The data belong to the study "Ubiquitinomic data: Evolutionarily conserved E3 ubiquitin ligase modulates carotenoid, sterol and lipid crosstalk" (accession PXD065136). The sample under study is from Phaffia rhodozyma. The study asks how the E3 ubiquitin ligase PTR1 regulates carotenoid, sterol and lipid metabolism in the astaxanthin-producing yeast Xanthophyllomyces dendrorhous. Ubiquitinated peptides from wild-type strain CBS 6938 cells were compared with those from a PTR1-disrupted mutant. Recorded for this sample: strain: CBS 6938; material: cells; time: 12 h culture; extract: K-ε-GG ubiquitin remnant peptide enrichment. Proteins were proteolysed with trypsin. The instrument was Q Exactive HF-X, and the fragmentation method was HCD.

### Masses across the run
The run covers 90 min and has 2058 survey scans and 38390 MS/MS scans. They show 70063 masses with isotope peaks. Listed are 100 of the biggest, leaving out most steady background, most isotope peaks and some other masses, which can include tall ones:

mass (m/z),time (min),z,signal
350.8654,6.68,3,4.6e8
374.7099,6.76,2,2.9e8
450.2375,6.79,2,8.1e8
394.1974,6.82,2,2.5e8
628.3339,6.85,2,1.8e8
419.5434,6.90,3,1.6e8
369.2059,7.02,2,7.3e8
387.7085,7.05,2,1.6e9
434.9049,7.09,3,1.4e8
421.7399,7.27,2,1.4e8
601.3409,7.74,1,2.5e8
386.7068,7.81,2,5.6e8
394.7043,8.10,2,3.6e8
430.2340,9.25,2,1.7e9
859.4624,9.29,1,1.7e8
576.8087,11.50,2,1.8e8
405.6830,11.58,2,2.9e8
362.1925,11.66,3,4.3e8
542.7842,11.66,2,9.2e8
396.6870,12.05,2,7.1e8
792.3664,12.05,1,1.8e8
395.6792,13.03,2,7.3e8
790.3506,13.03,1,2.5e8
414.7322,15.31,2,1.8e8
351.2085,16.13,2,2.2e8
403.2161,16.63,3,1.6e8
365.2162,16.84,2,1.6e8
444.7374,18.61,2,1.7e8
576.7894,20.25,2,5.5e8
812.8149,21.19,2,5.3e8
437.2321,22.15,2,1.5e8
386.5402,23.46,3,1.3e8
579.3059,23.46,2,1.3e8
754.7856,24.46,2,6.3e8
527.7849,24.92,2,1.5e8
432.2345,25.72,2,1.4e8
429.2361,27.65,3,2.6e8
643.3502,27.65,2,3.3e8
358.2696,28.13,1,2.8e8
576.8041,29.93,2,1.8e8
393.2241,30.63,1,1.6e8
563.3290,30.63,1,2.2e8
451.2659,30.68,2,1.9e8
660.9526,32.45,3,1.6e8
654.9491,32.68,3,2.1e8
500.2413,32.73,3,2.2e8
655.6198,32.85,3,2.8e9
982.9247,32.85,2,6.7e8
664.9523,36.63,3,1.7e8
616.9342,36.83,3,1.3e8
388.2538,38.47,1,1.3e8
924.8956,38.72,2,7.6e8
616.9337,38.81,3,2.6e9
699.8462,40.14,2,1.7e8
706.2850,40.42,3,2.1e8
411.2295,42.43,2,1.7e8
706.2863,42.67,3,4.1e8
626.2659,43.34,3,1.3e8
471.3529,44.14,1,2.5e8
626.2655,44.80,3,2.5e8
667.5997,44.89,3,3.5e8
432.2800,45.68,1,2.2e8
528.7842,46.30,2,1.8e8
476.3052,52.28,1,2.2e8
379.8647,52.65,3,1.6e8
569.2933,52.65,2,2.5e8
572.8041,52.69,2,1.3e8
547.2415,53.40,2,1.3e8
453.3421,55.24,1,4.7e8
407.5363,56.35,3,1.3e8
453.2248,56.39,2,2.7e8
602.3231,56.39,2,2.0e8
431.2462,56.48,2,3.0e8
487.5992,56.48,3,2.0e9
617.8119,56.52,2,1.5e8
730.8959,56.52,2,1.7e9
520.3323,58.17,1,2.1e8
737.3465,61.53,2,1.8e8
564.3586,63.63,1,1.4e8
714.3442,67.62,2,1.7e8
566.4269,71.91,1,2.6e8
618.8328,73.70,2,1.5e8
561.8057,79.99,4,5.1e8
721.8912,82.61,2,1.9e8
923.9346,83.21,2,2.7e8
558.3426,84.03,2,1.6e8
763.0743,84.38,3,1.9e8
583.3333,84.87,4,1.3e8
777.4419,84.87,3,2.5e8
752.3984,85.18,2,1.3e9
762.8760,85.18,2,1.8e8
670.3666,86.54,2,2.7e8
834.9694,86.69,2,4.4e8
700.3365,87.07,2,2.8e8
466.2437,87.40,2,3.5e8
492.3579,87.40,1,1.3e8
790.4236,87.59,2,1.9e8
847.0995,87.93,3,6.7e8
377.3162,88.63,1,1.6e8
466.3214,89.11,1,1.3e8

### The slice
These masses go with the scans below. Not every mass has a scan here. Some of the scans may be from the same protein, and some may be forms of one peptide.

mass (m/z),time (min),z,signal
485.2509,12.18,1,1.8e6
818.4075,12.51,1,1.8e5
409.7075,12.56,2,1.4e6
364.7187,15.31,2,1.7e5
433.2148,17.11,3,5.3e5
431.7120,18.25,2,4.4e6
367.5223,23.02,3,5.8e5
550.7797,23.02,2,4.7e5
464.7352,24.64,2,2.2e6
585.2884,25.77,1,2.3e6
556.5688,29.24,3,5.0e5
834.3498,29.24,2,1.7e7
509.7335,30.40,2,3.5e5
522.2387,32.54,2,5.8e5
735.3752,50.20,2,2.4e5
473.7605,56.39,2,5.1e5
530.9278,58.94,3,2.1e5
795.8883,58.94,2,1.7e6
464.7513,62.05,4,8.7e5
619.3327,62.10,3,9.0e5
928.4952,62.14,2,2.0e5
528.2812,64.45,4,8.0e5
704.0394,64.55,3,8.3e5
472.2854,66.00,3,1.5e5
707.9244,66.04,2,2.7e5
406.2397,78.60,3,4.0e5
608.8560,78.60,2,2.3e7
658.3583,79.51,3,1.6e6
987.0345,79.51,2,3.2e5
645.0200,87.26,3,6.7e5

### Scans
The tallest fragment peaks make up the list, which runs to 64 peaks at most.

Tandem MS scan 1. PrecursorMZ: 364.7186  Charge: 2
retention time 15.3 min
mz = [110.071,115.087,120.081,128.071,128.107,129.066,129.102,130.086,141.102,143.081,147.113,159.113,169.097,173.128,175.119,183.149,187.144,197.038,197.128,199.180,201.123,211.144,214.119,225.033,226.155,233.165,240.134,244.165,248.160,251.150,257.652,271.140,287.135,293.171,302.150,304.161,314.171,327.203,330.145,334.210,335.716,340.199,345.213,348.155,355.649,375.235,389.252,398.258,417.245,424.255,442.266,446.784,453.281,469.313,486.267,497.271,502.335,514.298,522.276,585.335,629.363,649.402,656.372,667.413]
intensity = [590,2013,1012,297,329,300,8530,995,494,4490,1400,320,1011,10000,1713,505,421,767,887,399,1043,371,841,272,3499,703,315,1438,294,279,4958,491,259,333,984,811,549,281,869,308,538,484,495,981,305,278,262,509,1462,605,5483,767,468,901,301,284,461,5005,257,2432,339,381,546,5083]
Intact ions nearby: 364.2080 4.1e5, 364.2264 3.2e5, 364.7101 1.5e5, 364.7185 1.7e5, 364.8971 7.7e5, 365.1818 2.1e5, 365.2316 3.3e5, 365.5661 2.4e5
Ions assigned:
147.113  y1 +K
248.160  y2 +T
211.144  b2 +LP
424.255  b5 +VGG
129.102  y1-H2O
130.086  y1-NH3
183.149  a2
Putative peptide: LPVGGGTK (15%) or KPTSAPK (10%)
More than one peptide fits the precursor and some of the fragments.

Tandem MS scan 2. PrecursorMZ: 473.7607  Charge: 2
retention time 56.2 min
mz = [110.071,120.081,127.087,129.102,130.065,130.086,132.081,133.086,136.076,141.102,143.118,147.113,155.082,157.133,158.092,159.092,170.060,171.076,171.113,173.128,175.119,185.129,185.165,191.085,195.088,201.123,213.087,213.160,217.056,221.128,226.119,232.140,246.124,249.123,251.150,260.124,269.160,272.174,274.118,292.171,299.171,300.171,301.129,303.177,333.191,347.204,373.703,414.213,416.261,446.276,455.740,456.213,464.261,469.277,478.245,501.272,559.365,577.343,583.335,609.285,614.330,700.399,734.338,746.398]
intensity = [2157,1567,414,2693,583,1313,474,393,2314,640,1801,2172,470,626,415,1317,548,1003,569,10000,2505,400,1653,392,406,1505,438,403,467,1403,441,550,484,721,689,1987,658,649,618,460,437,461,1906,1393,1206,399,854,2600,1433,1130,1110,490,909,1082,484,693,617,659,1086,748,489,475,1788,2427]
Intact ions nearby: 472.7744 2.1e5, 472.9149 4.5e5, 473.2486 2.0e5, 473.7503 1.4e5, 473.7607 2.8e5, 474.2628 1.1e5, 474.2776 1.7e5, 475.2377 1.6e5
Ions assigned:
147.113  y1 +K
333.191  y2 +W
446.276  y3 +L
583.335  y4 +H
292.171  y4++
746.398  y5 +Y
373.703  y5++
201.123  b2 +SI
614.330  b5 +YHL
129.102  y1-H2O
130.086  y1-NH3
173.128  a2
414.213  internal IYH
110.071  immonium H
136.076  immonium Y
159.092  immonium W
Putative peptide: SIYHLWK (98%)
Source protein: Chitin synthase (A0A0F7SQE4, Phaffia rhodozyma)

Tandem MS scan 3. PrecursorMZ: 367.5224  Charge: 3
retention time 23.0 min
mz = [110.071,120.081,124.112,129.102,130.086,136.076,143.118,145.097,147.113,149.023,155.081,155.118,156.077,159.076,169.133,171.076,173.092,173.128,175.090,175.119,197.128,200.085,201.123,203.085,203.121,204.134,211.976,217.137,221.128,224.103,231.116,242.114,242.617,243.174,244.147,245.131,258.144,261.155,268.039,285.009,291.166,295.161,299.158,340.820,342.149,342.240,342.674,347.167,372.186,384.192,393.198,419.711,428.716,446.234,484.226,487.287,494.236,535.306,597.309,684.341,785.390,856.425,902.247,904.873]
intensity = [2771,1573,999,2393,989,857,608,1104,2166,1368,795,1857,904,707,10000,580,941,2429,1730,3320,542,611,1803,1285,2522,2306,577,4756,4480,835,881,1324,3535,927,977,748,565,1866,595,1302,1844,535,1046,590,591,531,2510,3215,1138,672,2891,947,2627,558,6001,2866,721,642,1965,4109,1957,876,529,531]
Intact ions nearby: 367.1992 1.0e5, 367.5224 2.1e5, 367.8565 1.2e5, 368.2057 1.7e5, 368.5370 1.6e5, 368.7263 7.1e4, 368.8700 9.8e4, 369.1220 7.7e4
Ions assigned:
175.119  y1 +R
347.167  y3 +GD
484.226  y4 +H
242.617  y4++
597.309  y5 +I
299.158  y5++
684.341  y6 +S
342.674  y6++
785.390  y7 +T
393.198  y7++
856.425  y8 +A
428.716  y8++
494.236  y9++ +M
245.131  b2 +LM
384.192  y7-H2O++
419.711  y8-H2O++
217.137  a2
145.097  internal AT-CO
155.081  internal AT-H2O
173.092  internal AT
173.128  internal SI-CO
175.090  internal MA-CO
201.123  internal SI
203.085  internal MA
110.071  immonium H
Putative peptide: LMATSIHGDR (99%)
Source protein: RNA helicase (A0A0F7SFG0, Phaffia rhodozyma)

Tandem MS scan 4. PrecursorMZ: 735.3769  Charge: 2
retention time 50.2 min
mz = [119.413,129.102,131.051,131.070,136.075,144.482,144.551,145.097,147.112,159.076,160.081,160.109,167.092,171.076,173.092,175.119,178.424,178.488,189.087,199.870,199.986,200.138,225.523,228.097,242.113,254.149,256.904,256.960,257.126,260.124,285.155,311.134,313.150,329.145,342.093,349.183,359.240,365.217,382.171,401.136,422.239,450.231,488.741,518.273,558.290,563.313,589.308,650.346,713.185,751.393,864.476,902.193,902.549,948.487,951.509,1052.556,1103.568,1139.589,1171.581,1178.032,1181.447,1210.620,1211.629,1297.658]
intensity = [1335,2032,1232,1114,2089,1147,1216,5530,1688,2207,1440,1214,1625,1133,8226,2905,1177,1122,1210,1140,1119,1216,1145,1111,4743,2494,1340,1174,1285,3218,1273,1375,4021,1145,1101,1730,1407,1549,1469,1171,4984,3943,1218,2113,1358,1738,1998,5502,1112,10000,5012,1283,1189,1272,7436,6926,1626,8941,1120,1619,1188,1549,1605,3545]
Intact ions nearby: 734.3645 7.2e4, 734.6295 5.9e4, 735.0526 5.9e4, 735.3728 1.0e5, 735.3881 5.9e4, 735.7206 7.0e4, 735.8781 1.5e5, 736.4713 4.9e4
Ions assigned:
175.119  y1 +R
349.183  y3 +SS
450.231  y4 +T
563.313  y5 +I
650.346  y6 +S
751.393  y7 +T
864.476  y8 +L
951.509  y9 +S
1052.556  y10 +T
1139.589  y11 +S
1210.620  y12 +A
1297.658  y13 +S
173.092  b2 +TA
260.124  b3 +S
518.273  y10-NH3++
242.113  b3-H2O
313.150  b4-H2O
145.097  a2
159.076  internal AS
171.076  internal ST-H2O
189.087  internal ST
1211.629  y12 13C
Putative peptide: TASASTSLTSITSSR (99%)
Source protein: CENP-C homolog (A0A0F7STL1, Phaffia rhodozyma)

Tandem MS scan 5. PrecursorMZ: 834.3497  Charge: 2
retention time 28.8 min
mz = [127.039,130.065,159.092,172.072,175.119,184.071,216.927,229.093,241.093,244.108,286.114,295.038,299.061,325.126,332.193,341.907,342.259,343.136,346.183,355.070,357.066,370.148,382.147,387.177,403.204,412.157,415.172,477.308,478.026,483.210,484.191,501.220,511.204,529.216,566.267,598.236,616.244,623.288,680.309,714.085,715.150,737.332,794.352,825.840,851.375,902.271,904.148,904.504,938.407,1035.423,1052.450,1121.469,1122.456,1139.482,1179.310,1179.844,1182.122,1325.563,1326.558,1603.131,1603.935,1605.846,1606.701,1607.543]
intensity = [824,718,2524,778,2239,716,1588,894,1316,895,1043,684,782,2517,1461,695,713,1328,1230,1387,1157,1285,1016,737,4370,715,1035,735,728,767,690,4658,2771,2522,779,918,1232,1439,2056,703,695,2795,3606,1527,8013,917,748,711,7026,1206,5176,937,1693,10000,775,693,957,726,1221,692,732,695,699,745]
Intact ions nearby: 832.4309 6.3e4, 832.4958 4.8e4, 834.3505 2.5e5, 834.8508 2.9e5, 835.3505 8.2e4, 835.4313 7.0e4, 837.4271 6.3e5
Ions assigned:
175.119  y1 +R
346.183  y3 +GN
403.204  y4 +G
566.267  y5 +Y
623.288  y6 +G
680.309  y7 +G
737.332  y8 +G
794.352  y9 +G
851.375  y10 +G
938.407  y11 +S
1052.450  y12 +N
1139.482  y13 +S
1325.563  y14 +W
172.072  b3 +GGG
229.093  b4 +G
286.114  b5 +G
343.136  b6 +G
529.216  b7 +W
616.244  b8 +S
1035.423  y12-NH3
1121.469  y13-H2O
1122.456  y13-NH3
325.126  b6-H2O
511.204  b7-H2O
598.236  b8-H2O
501.220  a7
825.840  p-NH3++
244.108  internal GW
159.092  immonium W
Putative peptide: GGGGGGWSNSGGGGGYGGNR (99%)
Source protein: RNA helicase (A0A0F7SFG0, Phaffia rhodozyma)

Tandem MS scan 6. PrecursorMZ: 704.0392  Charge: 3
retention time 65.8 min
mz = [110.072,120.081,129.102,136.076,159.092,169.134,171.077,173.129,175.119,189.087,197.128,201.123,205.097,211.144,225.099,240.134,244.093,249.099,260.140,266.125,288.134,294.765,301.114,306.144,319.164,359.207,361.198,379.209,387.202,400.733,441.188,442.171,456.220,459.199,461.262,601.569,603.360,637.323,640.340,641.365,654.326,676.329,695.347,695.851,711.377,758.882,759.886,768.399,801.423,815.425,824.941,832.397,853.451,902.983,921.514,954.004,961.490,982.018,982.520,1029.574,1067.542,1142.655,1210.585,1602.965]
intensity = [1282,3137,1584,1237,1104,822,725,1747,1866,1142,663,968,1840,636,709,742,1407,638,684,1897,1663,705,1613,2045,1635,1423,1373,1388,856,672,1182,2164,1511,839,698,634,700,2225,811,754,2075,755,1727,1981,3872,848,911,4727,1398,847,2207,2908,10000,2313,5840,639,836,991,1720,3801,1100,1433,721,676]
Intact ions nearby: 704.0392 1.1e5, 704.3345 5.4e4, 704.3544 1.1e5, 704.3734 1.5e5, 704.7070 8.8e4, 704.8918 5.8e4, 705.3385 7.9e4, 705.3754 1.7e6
Ions assigned:
175.119  y1 +R
637.323  y5
319.164  y5++
1067.542  y9
711.377  y12++ +PTR
768.399  y13++ +N
824.941  y14++ +L
853.451  y15++ +G
982.018  y18++ +GTV
205.097  b2 +FG
306.144  b3 +T
902.983  b17++
759.886  y13-NH3++
288.134  b3-H2O
387.202  b4-H2O
169.134  internal VP-CO
173.129  internal TV-CO
197.128  internal VP
201.123  internal TV
110.072  immonium H
120.081  immonium F
136.076  immonium Y
982.520  y18++ 13C
Putative peptide: FGTVGLNPTRPAYVPPHMR (99%)
Source protein: RNA helicase (A0A0F7SFG0, Phaffia rhodozyma)
Looks chimeric with: QDGWPALAIHGDK, charge 2, m/z 704.35; its peaks: b2 244.093, b3 301.114, y4 456.220, y6 640.340, y9 921.514

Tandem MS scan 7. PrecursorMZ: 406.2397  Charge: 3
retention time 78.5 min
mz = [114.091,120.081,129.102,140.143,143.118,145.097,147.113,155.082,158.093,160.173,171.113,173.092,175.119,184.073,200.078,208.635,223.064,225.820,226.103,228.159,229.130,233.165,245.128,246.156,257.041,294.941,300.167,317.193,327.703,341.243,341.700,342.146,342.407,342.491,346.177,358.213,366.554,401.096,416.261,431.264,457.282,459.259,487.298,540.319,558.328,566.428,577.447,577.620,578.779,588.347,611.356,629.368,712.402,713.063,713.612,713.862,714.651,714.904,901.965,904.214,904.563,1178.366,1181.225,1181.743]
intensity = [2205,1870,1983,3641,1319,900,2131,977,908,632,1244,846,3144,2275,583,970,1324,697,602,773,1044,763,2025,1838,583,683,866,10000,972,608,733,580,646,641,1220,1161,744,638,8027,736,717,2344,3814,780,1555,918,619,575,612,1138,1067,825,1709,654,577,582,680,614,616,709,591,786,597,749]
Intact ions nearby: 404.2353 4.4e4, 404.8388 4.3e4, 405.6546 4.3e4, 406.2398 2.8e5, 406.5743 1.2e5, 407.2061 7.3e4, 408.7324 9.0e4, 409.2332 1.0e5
Ions assigned:
175.119  y1 +R
246.156  y2 +A
317.193  y3 +A
416.261  y4 +V
208.635  y4++
487.298  y5 +A
588.347  y6 +T
346.177  b3 +TPF
459.259  b4 +L
558.328  b5 +V
629.368  b6 +A
158.093  y1-NH3
229.130  y2-NH3
300.167  y3-NH3
540.319  b5-H2O
611.356  b6-H2O
712.402  b7-H2O
171.113  a2
431.264  a4
145.097  internal AT-CO
155.082  internal AT-H2O
173.092  internal AT
245.128  internal PF
358.213  internal PFL
457.282  internal PFLV
120.081  immonium F
Putative peptide: TPFLVATAVAAR (99%)
Source protein: RNA helicase (A0A0F7SFG0, Phaffia rhodozyma)

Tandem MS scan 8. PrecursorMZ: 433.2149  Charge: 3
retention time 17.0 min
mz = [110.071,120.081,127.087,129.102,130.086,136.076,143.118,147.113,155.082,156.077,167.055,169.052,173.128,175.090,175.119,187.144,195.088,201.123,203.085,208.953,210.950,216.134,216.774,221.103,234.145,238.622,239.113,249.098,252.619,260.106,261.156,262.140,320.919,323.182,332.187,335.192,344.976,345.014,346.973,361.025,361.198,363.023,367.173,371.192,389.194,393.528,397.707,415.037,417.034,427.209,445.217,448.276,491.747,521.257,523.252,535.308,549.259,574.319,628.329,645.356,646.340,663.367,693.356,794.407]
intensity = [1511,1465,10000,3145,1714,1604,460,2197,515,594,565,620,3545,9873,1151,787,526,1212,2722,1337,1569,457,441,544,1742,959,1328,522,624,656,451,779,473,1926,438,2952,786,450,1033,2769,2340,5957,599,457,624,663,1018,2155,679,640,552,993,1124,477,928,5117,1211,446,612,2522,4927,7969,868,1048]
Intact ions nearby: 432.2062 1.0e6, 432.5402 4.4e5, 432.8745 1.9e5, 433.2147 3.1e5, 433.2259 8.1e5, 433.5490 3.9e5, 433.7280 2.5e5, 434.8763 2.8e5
Ions assigned:
147.113  y1 +K
262.140  y2 +D
523.252  y4 +NF
693.356  y6 +GI
794.407  y7 +T
397.707  y7++
239.113  b2 +TH
367.173  b3 +Q
252.619  b4++ +H
445.217  b8++
129.102  y1-H2O
130.086  y1-NH3
389.194  y7-NH3++
521.257  y9-H2O++
221.103  b2-H2O
427.209  p-H2O+++
110.071  immonium H
120.081  immonium F
Putative peptide: THQHTGINFDK (99%)
Source protein: RNA helicase (A0A0F7SFG0, Phaffia rhodozyma)

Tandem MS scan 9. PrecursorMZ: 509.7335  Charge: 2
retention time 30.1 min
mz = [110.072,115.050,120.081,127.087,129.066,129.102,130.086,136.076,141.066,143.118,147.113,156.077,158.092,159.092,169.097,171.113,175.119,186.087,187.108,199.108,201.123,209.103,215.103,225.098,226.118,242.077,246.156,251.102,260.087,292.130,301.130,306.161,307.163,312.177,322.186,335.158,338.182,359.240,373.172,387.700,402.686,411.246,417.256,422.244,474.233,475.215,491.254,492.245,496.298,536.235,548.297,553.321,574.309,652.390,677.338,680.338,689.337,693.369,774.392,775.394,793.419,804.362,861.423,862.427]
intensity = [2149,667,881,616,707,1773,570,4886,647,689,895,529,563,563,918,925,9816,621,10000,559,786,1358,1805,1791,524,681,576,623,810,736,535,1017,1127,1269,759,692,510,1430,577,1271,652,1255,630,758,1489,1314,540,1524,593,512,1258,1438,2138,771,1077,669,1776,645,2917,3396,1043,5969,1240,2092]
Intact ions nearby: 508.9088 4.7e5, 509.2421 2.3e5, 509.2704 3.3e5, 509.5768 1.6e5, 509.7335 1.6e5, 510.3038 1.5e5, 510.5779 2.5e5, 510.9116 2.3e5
Ions assigned:
175.119  y1 +R
312.177  y2 +H
411.246  y3 +V
574.309  y4 +Y
689.337  y5 +D
804.362  y6 +D
402.686  y6++
215.103  b2 +DV
158.092  y1-NH3
187.108  a2
110.072  immonium H
136.076  immonium Y
Putative peptide: DVDDYVHR (99%)
Source protein: RNA helicase (A0A0F7SFG0, Phaffia rhodozyma)

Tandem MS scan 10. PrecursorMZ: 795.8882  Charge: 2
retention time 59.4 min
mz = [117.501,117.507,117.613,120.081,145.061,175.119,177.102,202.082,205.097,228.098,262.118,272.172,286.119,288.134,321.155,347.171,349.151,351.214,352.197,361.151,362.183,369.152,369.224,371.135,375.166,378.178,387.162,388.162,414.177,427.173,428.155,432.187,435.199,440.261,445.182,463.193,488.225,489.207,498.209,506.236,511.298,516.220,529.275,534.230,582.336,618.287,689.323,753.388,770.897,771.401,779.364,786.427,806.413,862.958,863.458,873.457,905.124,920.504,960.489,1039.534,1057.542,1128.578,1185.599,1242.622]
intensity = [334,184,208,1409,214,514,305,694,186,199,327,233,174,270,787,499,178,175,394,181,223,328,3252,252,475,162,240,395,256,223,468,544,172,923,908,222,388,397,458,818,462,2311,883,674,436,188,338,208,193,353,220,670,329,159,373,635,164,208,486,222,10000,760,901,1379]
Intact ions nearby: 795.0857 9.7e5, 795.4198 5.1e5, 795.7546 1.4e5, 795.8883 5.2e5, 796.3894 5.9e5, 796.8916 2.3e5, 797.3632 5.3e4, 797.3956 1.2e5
Ions assigned:
175.119  y1 +R
272.172  y2 +P
369.224  y3 +P
440.261  y4 +A
511.298  y5 +A
582.336  y6 +A
786.427  y8 +GF
873.457  y9 +S
960.489  y10 +S
1057.542  y11 +P
529.275  y11++
1128.578  y12 +A
1185.599  y13 +G
1242.622  y14 +G
145.061  b2 +SG
202.082  b3 +G
349.151  b4 +F
463.193  b6 +GG
534.230  b7 +A
351.214  y3-H2O
352.197  y3-NH3
1039.534  y11-H2O
388.162  b5-H2O
445.182  b6-H2O
516.220  b7-H2O
321.155  a4
435.199  a6
506.236  a7
177.102  internal GF-CO
205.097  internal GF
262.118  internal GGF
347.171  internal GFAA
120.081  immonium F
Putative peptide: SGGFGGAPSSGFAAAPPR (99%)
Source protein: RNA helicase (A0A0F7SFG0, Phaffia rhodozyma)

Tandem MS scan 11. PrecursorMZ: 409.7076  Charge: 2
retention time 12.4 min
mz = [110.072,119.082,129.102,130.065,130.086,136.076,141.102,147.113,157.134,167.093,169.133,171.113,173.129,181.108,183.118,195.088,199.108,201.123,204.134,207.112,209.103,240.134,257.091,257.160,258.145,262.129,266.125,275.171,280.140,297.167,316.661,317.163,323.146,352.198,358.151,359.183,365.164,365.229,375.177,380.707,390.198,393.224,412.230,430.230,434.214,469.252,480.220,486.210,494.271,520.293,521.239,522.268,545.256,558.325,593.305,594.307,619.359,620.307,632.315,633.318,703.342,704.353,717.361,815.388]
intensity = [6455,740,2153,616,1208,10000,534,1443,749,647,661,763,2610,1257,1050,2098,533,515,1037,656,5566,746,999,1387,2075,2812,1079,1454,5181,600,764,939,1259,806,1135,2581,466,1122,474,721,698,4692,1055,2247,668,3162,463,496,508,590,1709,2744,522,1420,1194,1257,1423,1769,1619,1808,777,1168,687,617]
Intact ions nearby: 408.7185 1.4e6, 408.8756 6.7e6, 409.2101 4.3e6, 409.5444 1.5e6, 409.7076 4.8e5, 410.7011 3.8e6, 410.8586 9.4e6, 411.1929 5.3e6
Ions assigned:
147.113  y1 +K
390.198  y3 +NE
521.239  y4 +M
620.307  y5 +V
717.361  y6 +P
359.183  y6++
199.108  b2 +TP
129.102  y1-H2O
130.086  y1-NH3
258.145  y2-H2O
171.113  a2
Putative peptide: TPVMNEK (90%)
Source protein: U3 small nucleolar ribonucleoprotein protein MPP10 (A0A0F7SFV7, Phaffia rhodozyma)
Looks chimeric with: HAAIEAYGHQK, charge 3, m/z 408.88; its peaks: b2 209.103, y2 275.171, b3 280.140, b4 393.224, y3 412.230, y4 469.252, b5 522.268, b6 593.305, y5 632.315

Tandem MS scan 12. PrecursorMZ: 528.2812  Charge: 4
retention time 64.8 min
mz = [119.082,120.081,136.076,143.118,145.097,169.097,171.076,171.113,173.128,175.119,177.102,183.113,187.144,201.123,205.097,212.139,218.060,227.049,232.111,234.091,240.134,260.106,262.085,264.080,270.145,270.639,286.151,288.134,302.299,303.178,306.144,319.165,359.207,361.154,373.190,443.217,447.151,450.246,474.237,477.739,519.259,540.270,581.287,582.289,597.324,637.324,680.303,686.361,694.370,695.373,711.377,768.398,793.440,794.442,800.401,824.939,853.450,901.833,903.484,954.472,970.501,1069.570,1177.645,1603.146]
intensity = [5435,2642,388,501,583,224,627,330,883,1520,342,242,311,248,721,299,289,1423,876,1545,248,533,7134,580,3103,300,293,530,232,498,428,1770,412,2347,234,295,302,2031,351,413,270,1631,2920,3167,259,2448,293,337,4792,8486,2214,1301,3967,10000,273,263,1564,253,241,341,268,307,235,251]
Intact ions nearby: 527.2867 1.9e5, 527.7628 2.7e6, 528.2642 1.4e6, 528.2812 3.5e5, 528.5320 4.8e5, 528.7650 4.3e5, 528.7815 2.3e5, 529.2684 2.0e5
The same neutral mass as scan 6, at another charge. Shared peaks include scan 6's b3, y1, y5, y5++, y12++, y13++, y14++ and y15++.
Ions assigned:
175.119  y1 +R
443.217  y3 +HM
540.270  y4 +P
270.639  y4++
637.324  y5 +P
319.165  y5++
711.377  y12++
768.398  y13++ +N
824.939  y14++ +L
853.450  y15++ +G
205.097  b2 +FG
306.144  b3 +T
288.134  b3-H2O
597.324  b12-H2O++
177.102  a2
686.361  internal PTRPAY
120.081  immonium F
136.076  immonium Y
Putative peptide: FGTVGLNPTRPAYVPPHMR (99%)
Source protein: RNA helicase (A0A0F7SFG0, Phaffia rhodozyma)
Looks chimeric with: TC(+57.02)VLMFQR, charge 2, m/z 527.76; its peaks: b2 262.085, y2 303.178, b3 361.154, y3 450.246, b4 474.237, y4 581.287, y5 694.370, y6 793.440

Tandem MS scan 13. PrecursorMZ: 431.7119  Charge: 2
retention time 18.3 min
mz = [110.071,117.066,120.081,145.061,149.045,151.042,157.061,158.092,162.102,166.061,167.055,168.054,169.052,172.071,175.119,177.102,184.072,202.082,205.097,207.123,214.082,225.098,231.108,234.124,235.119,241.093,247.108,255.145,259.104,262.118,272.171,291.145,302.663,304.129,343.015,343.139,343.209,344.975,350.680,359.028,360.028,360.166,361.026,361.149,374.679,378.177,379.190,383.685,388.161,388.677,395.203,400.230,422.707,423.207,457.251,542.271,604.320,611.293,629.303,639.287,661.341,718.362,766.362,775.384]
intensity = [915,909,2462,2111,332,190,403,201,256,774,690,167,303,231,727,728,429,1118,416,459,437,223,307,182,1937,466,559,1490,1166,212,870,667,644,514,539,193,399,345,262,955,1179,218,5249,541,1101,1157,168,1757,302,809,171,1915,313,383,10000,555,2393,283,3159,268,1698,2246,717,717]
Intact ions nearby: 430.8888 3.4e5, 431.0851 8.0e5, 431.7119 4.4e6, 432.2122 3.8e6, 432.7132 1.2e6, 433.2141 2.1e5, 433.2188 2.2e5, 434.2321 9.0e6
Ions assigned:
175.119  y1 +R
272.171  y2 +P
343.209  y3 +A
400.230  y4 +G
457.251  y5 +G
604.320  y6 +F
302.663  y6++
661.341  y7 +G
718.362  y8 +G
775.384  y9 +G
145.061  b2 +SG
202.082  b3 +G
259.104  b4 +G
158.092  y1-NH3
255.145  y2-NH3
184.072  b3-H2O
241.093  b4-H2O
388.161  b5-H2O
117.066  a2
231.108  a4
422.707  p-H2O++
172.071  internal GGG
177.102  internal GF-CO
205.097  internal GF
262.118  internal GGF
120.081  immonium F
Putative peptide: SGGGFGGAPR (99%)
Source protein: RNA helicase (A0A0F7SFG0, Phaffia rhodozyma)
Looks chimeric with: PHSFGYR, charge 2, m/z 432.21; its peaks: b2 235.119, y3 395.203, y4 542.271, y5 629.303, y6 766.362

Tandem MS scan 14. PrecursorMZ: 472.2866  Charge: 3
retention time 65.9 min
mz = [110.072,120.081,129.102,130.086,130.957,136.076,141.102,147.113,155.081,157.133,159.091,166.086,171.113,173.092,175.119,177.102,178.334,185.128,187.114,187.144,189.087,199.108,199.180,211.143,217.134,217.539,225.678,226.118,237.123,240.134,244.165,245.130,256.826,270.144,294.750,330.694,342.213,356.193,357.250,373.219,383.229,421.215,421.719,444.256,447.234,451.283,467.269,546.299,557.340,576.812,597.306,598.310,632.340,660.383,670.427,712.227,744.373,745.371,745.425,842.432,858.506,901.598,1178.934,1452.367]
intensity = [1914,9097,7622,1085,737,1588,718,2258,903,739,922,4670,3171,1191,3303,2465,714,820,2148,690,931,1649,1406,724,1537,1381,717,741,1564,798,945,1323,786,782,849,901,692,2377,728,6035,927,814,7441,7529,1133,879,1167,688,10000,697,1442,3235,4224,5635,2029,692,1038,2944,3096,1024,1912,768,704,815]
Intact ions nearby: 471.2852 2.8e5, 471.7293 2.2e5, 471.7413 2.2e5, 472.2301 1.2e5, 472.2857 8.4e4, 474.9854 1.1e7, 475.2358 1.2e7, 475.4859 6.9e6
Ions assigned:
175.119  y1 +R
373.219  y3 +PT
187.114  y3++
444.256  y4 +A
557.340  y5 +L
670.427  y6 +I
632.340  b6
745.425  b7 +L
858.506  b8 +I
356.193  y3-NH3
270.144  internal PTA
383.229  internal PTAL
136.076  immonium Y
Putative peptide: KAYPTALILAPTR (99%)
Source protein: RNA helicase (A0A0F7SFG0, Phaffia rhodozyma)

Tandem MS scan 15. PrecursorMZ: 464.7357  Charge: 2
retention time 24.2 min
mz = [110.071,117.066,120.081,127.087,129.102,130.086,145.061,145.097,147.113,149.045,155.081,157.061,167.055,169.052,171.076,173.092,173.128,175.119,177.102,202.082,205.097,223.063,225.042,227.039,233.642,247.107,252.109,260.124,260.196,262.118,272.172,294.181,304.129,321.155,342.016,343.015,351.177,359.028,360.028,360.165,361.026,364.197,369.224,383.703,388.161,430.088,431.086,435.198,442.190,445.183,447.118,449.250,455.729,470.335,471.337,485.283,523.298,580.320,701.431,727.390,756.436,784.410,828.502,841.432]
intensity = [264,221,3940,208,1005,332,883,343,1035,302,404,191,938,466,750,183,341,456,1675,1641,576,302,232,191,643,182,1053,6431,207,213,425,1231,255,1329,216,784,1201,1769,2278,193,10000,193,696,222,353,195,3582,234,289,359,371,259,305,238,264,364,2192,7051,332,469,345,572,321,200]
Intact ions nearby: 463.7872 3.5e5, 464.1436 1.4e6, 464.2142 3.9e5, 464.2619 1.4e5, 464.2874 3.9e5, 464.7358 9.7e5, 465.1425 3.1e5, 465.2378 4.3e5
Ions assigned:
175.119  y1 +R
272.172  y2 +P
369.224  y3 +P
523.298  y5 +GP
580.320  y6 +G
727.390  y7 +F
364.197  y7++
784.410  y8 +G
841.432  y9 +G
145.061  b2 +SG
202.082  b3 +G
449.250  y4-NH3
388.161  b5-H2O
445.183  b6-H2O
117.066  a2
455.729  p-H2O++
262.118  internal GGF
120.081  immonium F
Putative peptide: SGGFGGPPPR (99%)
Source protein: RNA helicase (A0A0F7SFG0, Phaffia rhodozyma)

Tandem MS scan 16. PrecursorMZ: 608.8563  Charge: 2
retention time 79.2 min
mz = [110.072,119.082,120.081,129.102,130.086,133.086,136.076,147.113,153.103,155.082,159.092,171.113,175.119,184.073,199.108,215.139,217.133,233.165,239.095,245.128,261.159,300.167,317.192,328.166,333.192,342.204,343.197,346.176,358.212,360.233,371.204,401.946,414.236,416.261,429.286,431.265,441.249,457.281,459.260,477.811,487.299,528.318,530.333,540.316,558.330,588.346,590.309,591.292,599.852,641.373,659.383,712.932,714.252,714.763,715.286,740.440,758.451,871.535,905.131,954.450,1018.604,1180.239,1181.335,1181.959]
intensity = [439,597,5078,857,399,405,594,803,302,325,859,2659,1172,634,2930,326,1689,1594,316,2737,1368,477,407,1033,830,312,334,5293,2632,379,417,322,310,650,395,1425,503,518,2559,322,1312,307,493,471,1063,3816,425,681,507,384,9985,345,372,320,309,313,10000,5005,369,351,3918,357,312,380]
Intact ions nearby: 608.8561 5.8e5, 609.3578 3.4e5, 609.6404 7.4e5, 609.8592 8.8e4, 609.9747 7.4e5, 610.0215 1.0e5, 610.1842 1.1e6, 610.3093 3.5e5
Same neutral mass as scan 7, in a different charge state. Shared peaks include scan 7's b3, b4, b5, y1, y3, y4, y5 and y6.
Ions assigned:
175.119  y1 +R
317.192  y3 +AA
416.261  y4 +V
487.299  y5 +A
588.346  y6 +T
659.383  y7 +A
758.451  y8 +V
871.535  y9 +L
1018.604  y10 +F
199.108  b2 +TP
346.176  b3 +F
459.260  b4 +L
558.330  b5 +V
300.167  y3-NH3
641.373  y7-H2O
740.440  y8-H2O
328.166  b3-H2O
441.249  b4-H2O
540.316  b5-H2O
171.113  a2
431.265  a4
530.333  a5
599.852  p-H2O++
217.133  internal PF-CO
233.165  internal FL-CO
245.128  internal PF
261.159  internal FL
343.197  internal VATA
358.212  internal PFL
457.281  internal PFLV
528.318  internal PFLVA
120.081  immonium F
Putative peptide: TPFLVATAVAAR (99%)
Source protein: RNA helicase (A0A0F7SFG0, Phaffia rhodozyma)

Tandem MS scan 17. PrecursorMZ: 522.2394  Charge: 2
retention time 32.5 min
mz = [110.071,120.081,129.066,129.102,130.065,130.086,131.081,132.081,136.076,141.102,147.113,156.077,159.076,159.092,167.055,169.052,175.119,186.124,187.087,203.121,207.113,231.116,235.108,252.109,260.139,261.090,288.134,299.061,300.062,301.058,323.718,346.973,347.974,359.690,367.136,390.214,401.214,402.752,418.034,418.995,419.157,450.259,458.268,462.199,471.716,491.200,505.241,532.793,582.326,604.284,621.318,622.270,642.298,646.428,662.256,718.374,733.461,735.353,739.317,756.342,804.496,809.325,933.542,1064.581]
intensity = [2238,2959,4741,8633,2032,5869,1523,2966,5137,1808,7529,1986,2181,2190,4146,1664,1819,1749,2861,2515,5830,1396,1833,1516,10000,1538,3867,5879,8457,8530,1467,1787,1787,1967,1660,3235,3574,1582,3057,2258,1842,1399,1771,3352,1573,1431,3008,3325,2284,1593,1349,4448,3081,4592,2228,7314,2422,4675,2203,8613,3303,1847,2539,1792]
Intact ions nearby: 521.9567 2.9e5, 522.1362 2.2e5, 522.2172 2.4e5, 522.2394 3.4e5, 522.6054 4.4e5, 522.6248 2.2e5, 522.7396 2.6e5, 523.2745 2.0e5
Ions assigned:
147.113  y1 +K
390.214  y3 +GW
505.241  y4 +D
642.298  y5 +H
756.342  y6 +N
471.716  y7++ +W
288.134  b2 +TW
129.102  y1-H2O
130.086  y1-NH3
739.317  y6-NH3
260.139  a2
367.136  internal NHD
110.071  immonium H
159.092  immonium W
Putative peptide: TWNHDGWK (99%)
Source protein: Chitin synthase (A0A0F7SQE4, Phaffia rhodozyma)

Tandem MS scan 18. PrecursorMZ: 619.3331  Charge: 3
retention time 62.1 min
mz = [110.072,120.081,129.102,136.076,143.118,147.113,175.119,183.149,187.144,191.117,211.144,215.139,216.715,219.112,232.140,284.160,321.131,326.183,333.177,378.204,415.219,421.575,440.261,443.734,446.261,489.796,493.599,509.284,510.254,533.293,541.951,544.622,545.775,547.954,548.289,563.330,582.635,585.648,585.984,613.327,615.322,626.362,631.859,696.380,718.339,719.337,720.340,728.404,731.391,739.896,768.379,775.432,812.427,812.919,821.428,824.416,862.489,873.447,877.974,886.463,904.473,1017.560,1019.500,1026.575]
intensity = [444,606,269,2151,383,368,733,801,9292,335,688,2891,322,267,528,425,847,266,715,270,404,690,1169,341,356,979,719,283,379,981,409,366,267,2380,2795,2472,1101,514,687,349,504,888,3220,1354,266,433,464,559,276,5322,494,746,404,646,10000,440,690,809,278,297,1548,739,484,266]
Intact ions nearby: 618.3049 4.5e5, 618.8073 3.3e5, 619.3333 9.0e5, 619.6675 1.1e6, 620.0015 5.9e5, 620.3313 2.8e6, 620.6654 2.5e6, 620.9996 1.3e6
Ions assigned:
175.119  y1 +R
232.140  y2 +G
626.362  y6
440.261  y8++ +PR
489.796  y9++ +V
563.330  y10++ +F
631.859  y11++ +H
696.380  y12++ +E
739.896  y13++ +S
493.599  y13+++
821.428  y14++ +Y
547.954  y14+++
877.974  y15++ +L
585.648  y15+++
215.139  b2 +TL
378.204  b3 +Y
862.489  y8-NH3
812.427  y14-H2O++
187.144  a2
613.327  p-H2O+++
110.072  immonium H
120.081  immonium F
136.076  immonium Y
548.289  y14+++ 13C
585.984  y15+++ 13C
Putative peptide: TLYSEHFVPRPPTVGR (99%)
Source protein: PAN2-PAN3 deadenylation complex subunit PAN3 (PAN3, A0A0F7SYP4, Phaffia rhodozyma)

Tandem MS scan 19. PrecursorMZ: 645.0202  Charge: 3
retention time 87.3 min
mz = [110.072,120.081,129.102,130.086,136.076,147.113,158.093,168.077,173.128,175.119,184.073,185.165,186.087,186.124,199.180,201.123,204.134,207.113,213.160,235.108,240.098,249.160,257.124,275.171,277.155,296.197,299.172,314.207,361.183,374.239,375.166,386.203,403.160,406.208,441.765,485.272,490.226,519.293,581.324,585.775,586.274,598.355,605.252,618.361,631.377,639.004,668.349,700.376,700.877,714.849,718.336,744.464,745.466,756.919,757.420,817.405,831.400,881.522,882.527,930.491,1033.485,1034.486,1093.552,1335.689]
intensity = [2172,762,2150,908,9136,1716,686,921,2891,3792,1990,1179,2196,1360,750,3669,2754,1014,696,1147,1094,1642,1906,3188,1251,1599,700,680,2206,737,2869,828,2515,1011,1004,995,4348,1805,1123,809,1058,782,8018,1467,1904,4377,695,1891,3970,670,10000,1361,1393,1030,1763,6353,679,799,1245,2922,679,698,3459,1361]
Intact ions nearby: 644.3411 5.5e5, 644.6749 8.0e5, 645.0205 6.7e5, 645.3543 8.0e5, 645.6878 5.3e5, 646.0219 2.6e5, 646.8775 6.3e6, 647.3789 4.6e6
Ions assigned:
175.119  y1 +R
361.183  y3 +AD
490.226  y4 +E
605.252  y5 +D
718.336  y6 +L
817.405  y7 +V
930.491  y8 +L
1093.552  y9 +Y
1335.689  y10 +K(+114.04)
668.349  y10++
201.123  b2 +IS
314.207  b3 +L
598.355  b6 +ANV
158.093  y1-NH3
296.197  b3-H2O
581.324  b6-NH3
173.128  a2
185.165  internal LV-CO
213.160  internal LV
249.160  internal YL-CO
277.155  internal YL
299.172  internal LAN
386.203  internal SLAN
406.208  internal K(+114.04)Y
519.293  internal K(+114.04)YL
618.361  internal VK(+114.04)YL
136.076  immonium Y
Putative peptide: ISLANVK(+114.04)YLVLDEADR (99%)
Source protein: RNA helicase (A0A0F7SFG0, Phaffia rhodozyma)
Looks chimeric with: QGAYLLSDMAHISGLVAGK, charge 3, m/z 644.34; its peaks: y1 147.113, b2 186.087, y2 204.134, b3 257.124, y3 275.171, y4 374.239, y7 631.377, y8 744.464, y9 881.522

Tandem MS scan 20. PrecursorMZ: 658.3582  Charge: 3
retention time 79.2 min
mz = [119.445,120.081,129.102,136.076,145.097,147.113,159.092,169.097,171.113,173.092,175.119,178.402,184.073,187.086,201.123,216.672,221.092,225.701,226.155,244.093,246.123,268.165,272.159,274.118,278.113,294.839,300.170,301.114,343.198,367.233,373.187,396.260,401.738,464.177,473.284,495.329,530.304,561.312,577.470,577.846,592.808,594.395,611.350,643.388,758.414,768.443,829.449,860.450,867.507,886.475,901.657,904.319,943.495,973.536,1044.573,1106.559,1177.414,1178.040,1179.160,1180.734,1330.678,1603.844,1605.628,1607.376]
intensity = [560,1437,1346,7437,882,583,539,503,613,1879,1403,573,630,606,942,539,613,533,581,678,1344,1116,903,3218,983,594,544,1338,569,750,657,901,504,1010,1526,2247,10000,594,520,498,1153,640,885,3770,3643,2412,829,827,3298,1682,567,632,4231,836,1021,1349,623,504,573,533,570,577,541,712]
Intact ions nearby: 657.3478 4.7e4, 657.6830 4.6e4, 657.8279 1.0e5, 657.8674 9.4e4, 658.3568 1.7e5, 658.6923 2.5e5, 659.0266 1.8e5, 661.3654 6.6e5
Ions assigned:
175.119  y1 +R
473.284  y4 +GQL
530.304  y5 +G
643.388  y6 +I
758.414  y7 +D
829.449  y8 +A
886.475  y9 +G
943.495  y10 +G
1106.559  y11 +Y
274.118  b2 +SW
373.187  b3 +V
768.443  b7
867.507  b8 +V
1330.678  b13
246.123  a2
169.097  internal PA
171.113  internal AV
221.092  internal YG
226.155  internal KP
244.093  internal GAD
268.165  internal PAV
278.113  internal YGG
301.114  internal GGAD
367.233  internal PAVV
396.260  internal VKPA
136.076  immonium Y
159.092  immonium W
Putative peptide: SWVKPAVVYGGADIGGQLR (99%)
Source protein: RNA helicase (A0A0F7SFG0, Phaffia rhodozyma)

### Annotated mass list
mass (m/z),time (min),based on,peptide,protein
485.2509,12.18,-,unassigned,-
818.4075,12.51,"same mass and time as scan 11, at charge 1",TPVMNEK,U3 small nucleolar ribonucleoprotein protein MPP10 (A0A0F7SFV7)
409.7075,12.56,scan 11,TPVMNEK,U3 small nucleolar ribonucleoprotein protein MPP10 (A0A0F7SFV7)
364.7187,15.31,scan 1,LPVGGGTK (only a guess),-
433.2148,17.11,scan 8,THQHTGINFDK,RNA helicase (A0A0F7SFG0)
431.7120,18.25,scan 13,SGGGFGGAPR,RNA helicase (A0A0F7SFG0)
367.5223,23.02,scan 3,LMATSIHGDR,RNA helicase (A0A0F7SFG0)
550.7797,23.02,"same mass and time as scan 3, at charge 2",LMATSIHGDR,RNA helicase (A0A0F7SFG0)
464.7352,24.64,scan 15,SGGFGGPPPR,RNA helicase (A0A0F7SFG0)
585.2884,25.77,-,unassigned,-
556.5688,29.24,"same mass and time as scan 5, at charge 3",GGGGGGWSNSGGGGGYGGNR,RNA helicase (A0A0F7SFG0)
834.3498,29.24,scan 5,GGGGGGWSNSGGGGGYGGNR,RNA helicase (A0A0F7SFG0)
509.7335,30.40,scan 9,DVDDYVHR,RNA helicase (A0A0F7SFG0)
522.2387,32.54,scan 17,TWNHDGWK,Chitin synthase (A0A0F7SQE4)
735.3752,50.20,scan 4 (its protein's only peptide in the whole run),TASASTSLTSITSSR,CENP-C homolog (A0A0F7STL1) (rests on one peptide)
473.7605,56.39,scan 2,SIYHLWK,Chitin synthase (A0A0F7SQE4)
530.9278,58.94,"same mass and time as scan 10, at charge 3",SGGFGGAPSSGFAAAPPR,RNA helicase (A0A0F7SFG0)
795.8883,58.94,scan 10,SGGFGGAPSSGFAAAPPR,RNA helicase (A0A0F7SFG0)
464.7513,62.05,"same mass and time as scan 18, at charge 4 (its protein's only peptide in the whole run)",TLYSEHFVPRPPTVGR,PAN3 (rests on one peptide)
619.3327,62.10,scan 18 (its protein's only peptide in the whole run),TLYSEHFVPRPPTVGR,PAN3 (rests on one peptide)
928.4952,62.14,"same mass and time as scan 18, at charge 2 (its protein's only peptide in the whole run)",TLYSEHFVPRPPTVGR,PAN3 (rests on one peptide)
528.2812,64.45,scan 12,FGTVGLNPTRPAYVPPHMR,RNA helicase (A0A0F7SFG0)
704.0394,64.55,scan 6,FGTVGLNPTRPAYVPPHMR,RNA helicase (A0A0F7SFG0)
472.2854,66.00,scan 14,KAYPTALILAPTR,RNA helicase (A0A0F7SFG0)
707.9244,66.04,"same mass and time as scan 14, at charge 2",KAYPTALILAPTR,RNA helicase (A0A0F7SFG0)
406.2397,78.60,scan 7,TPFLVATAVAAR,RNA helicase (A0A0F7SFG0)
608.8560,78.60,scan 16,TPFLVATAVAAR,RNA helicase (A0A0F7SFG0)
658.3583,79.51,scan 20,SWVKPAVVYGGADIGGQLR,RNA helicase (A0A0F7SFG0)
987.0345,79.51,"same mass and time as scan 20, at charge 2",SWVKPAVVYGGADIGGQLR,RNA helicase (A0A0F7SFG0)
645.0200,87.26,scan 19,ISLANVK(+114.04)YLVLDEADR,RNA helicase (A0A0F7SFG0)

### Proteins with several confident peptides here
- Scans 2 and 17: 2 peptides of Chitin synthase (A0A0F7SQE4, Phaffia rhodozyma). These scans cover residues 364-371 and 488-494 of its 990 residues.
- Scans 3, 5, 6, 7, 8, 9, 10, 12, 13, 14, 15, 16, 19 and 20: 12 peptides of RNA helicase (A0A0F7SFG0, Phaffia rhodozyma). These scans cover residues 25-43, 84-103, 134-144, 246-258, 275-293, 318-333, 451-460, 477-488, 506-513 and 587-624 of its 644 residues.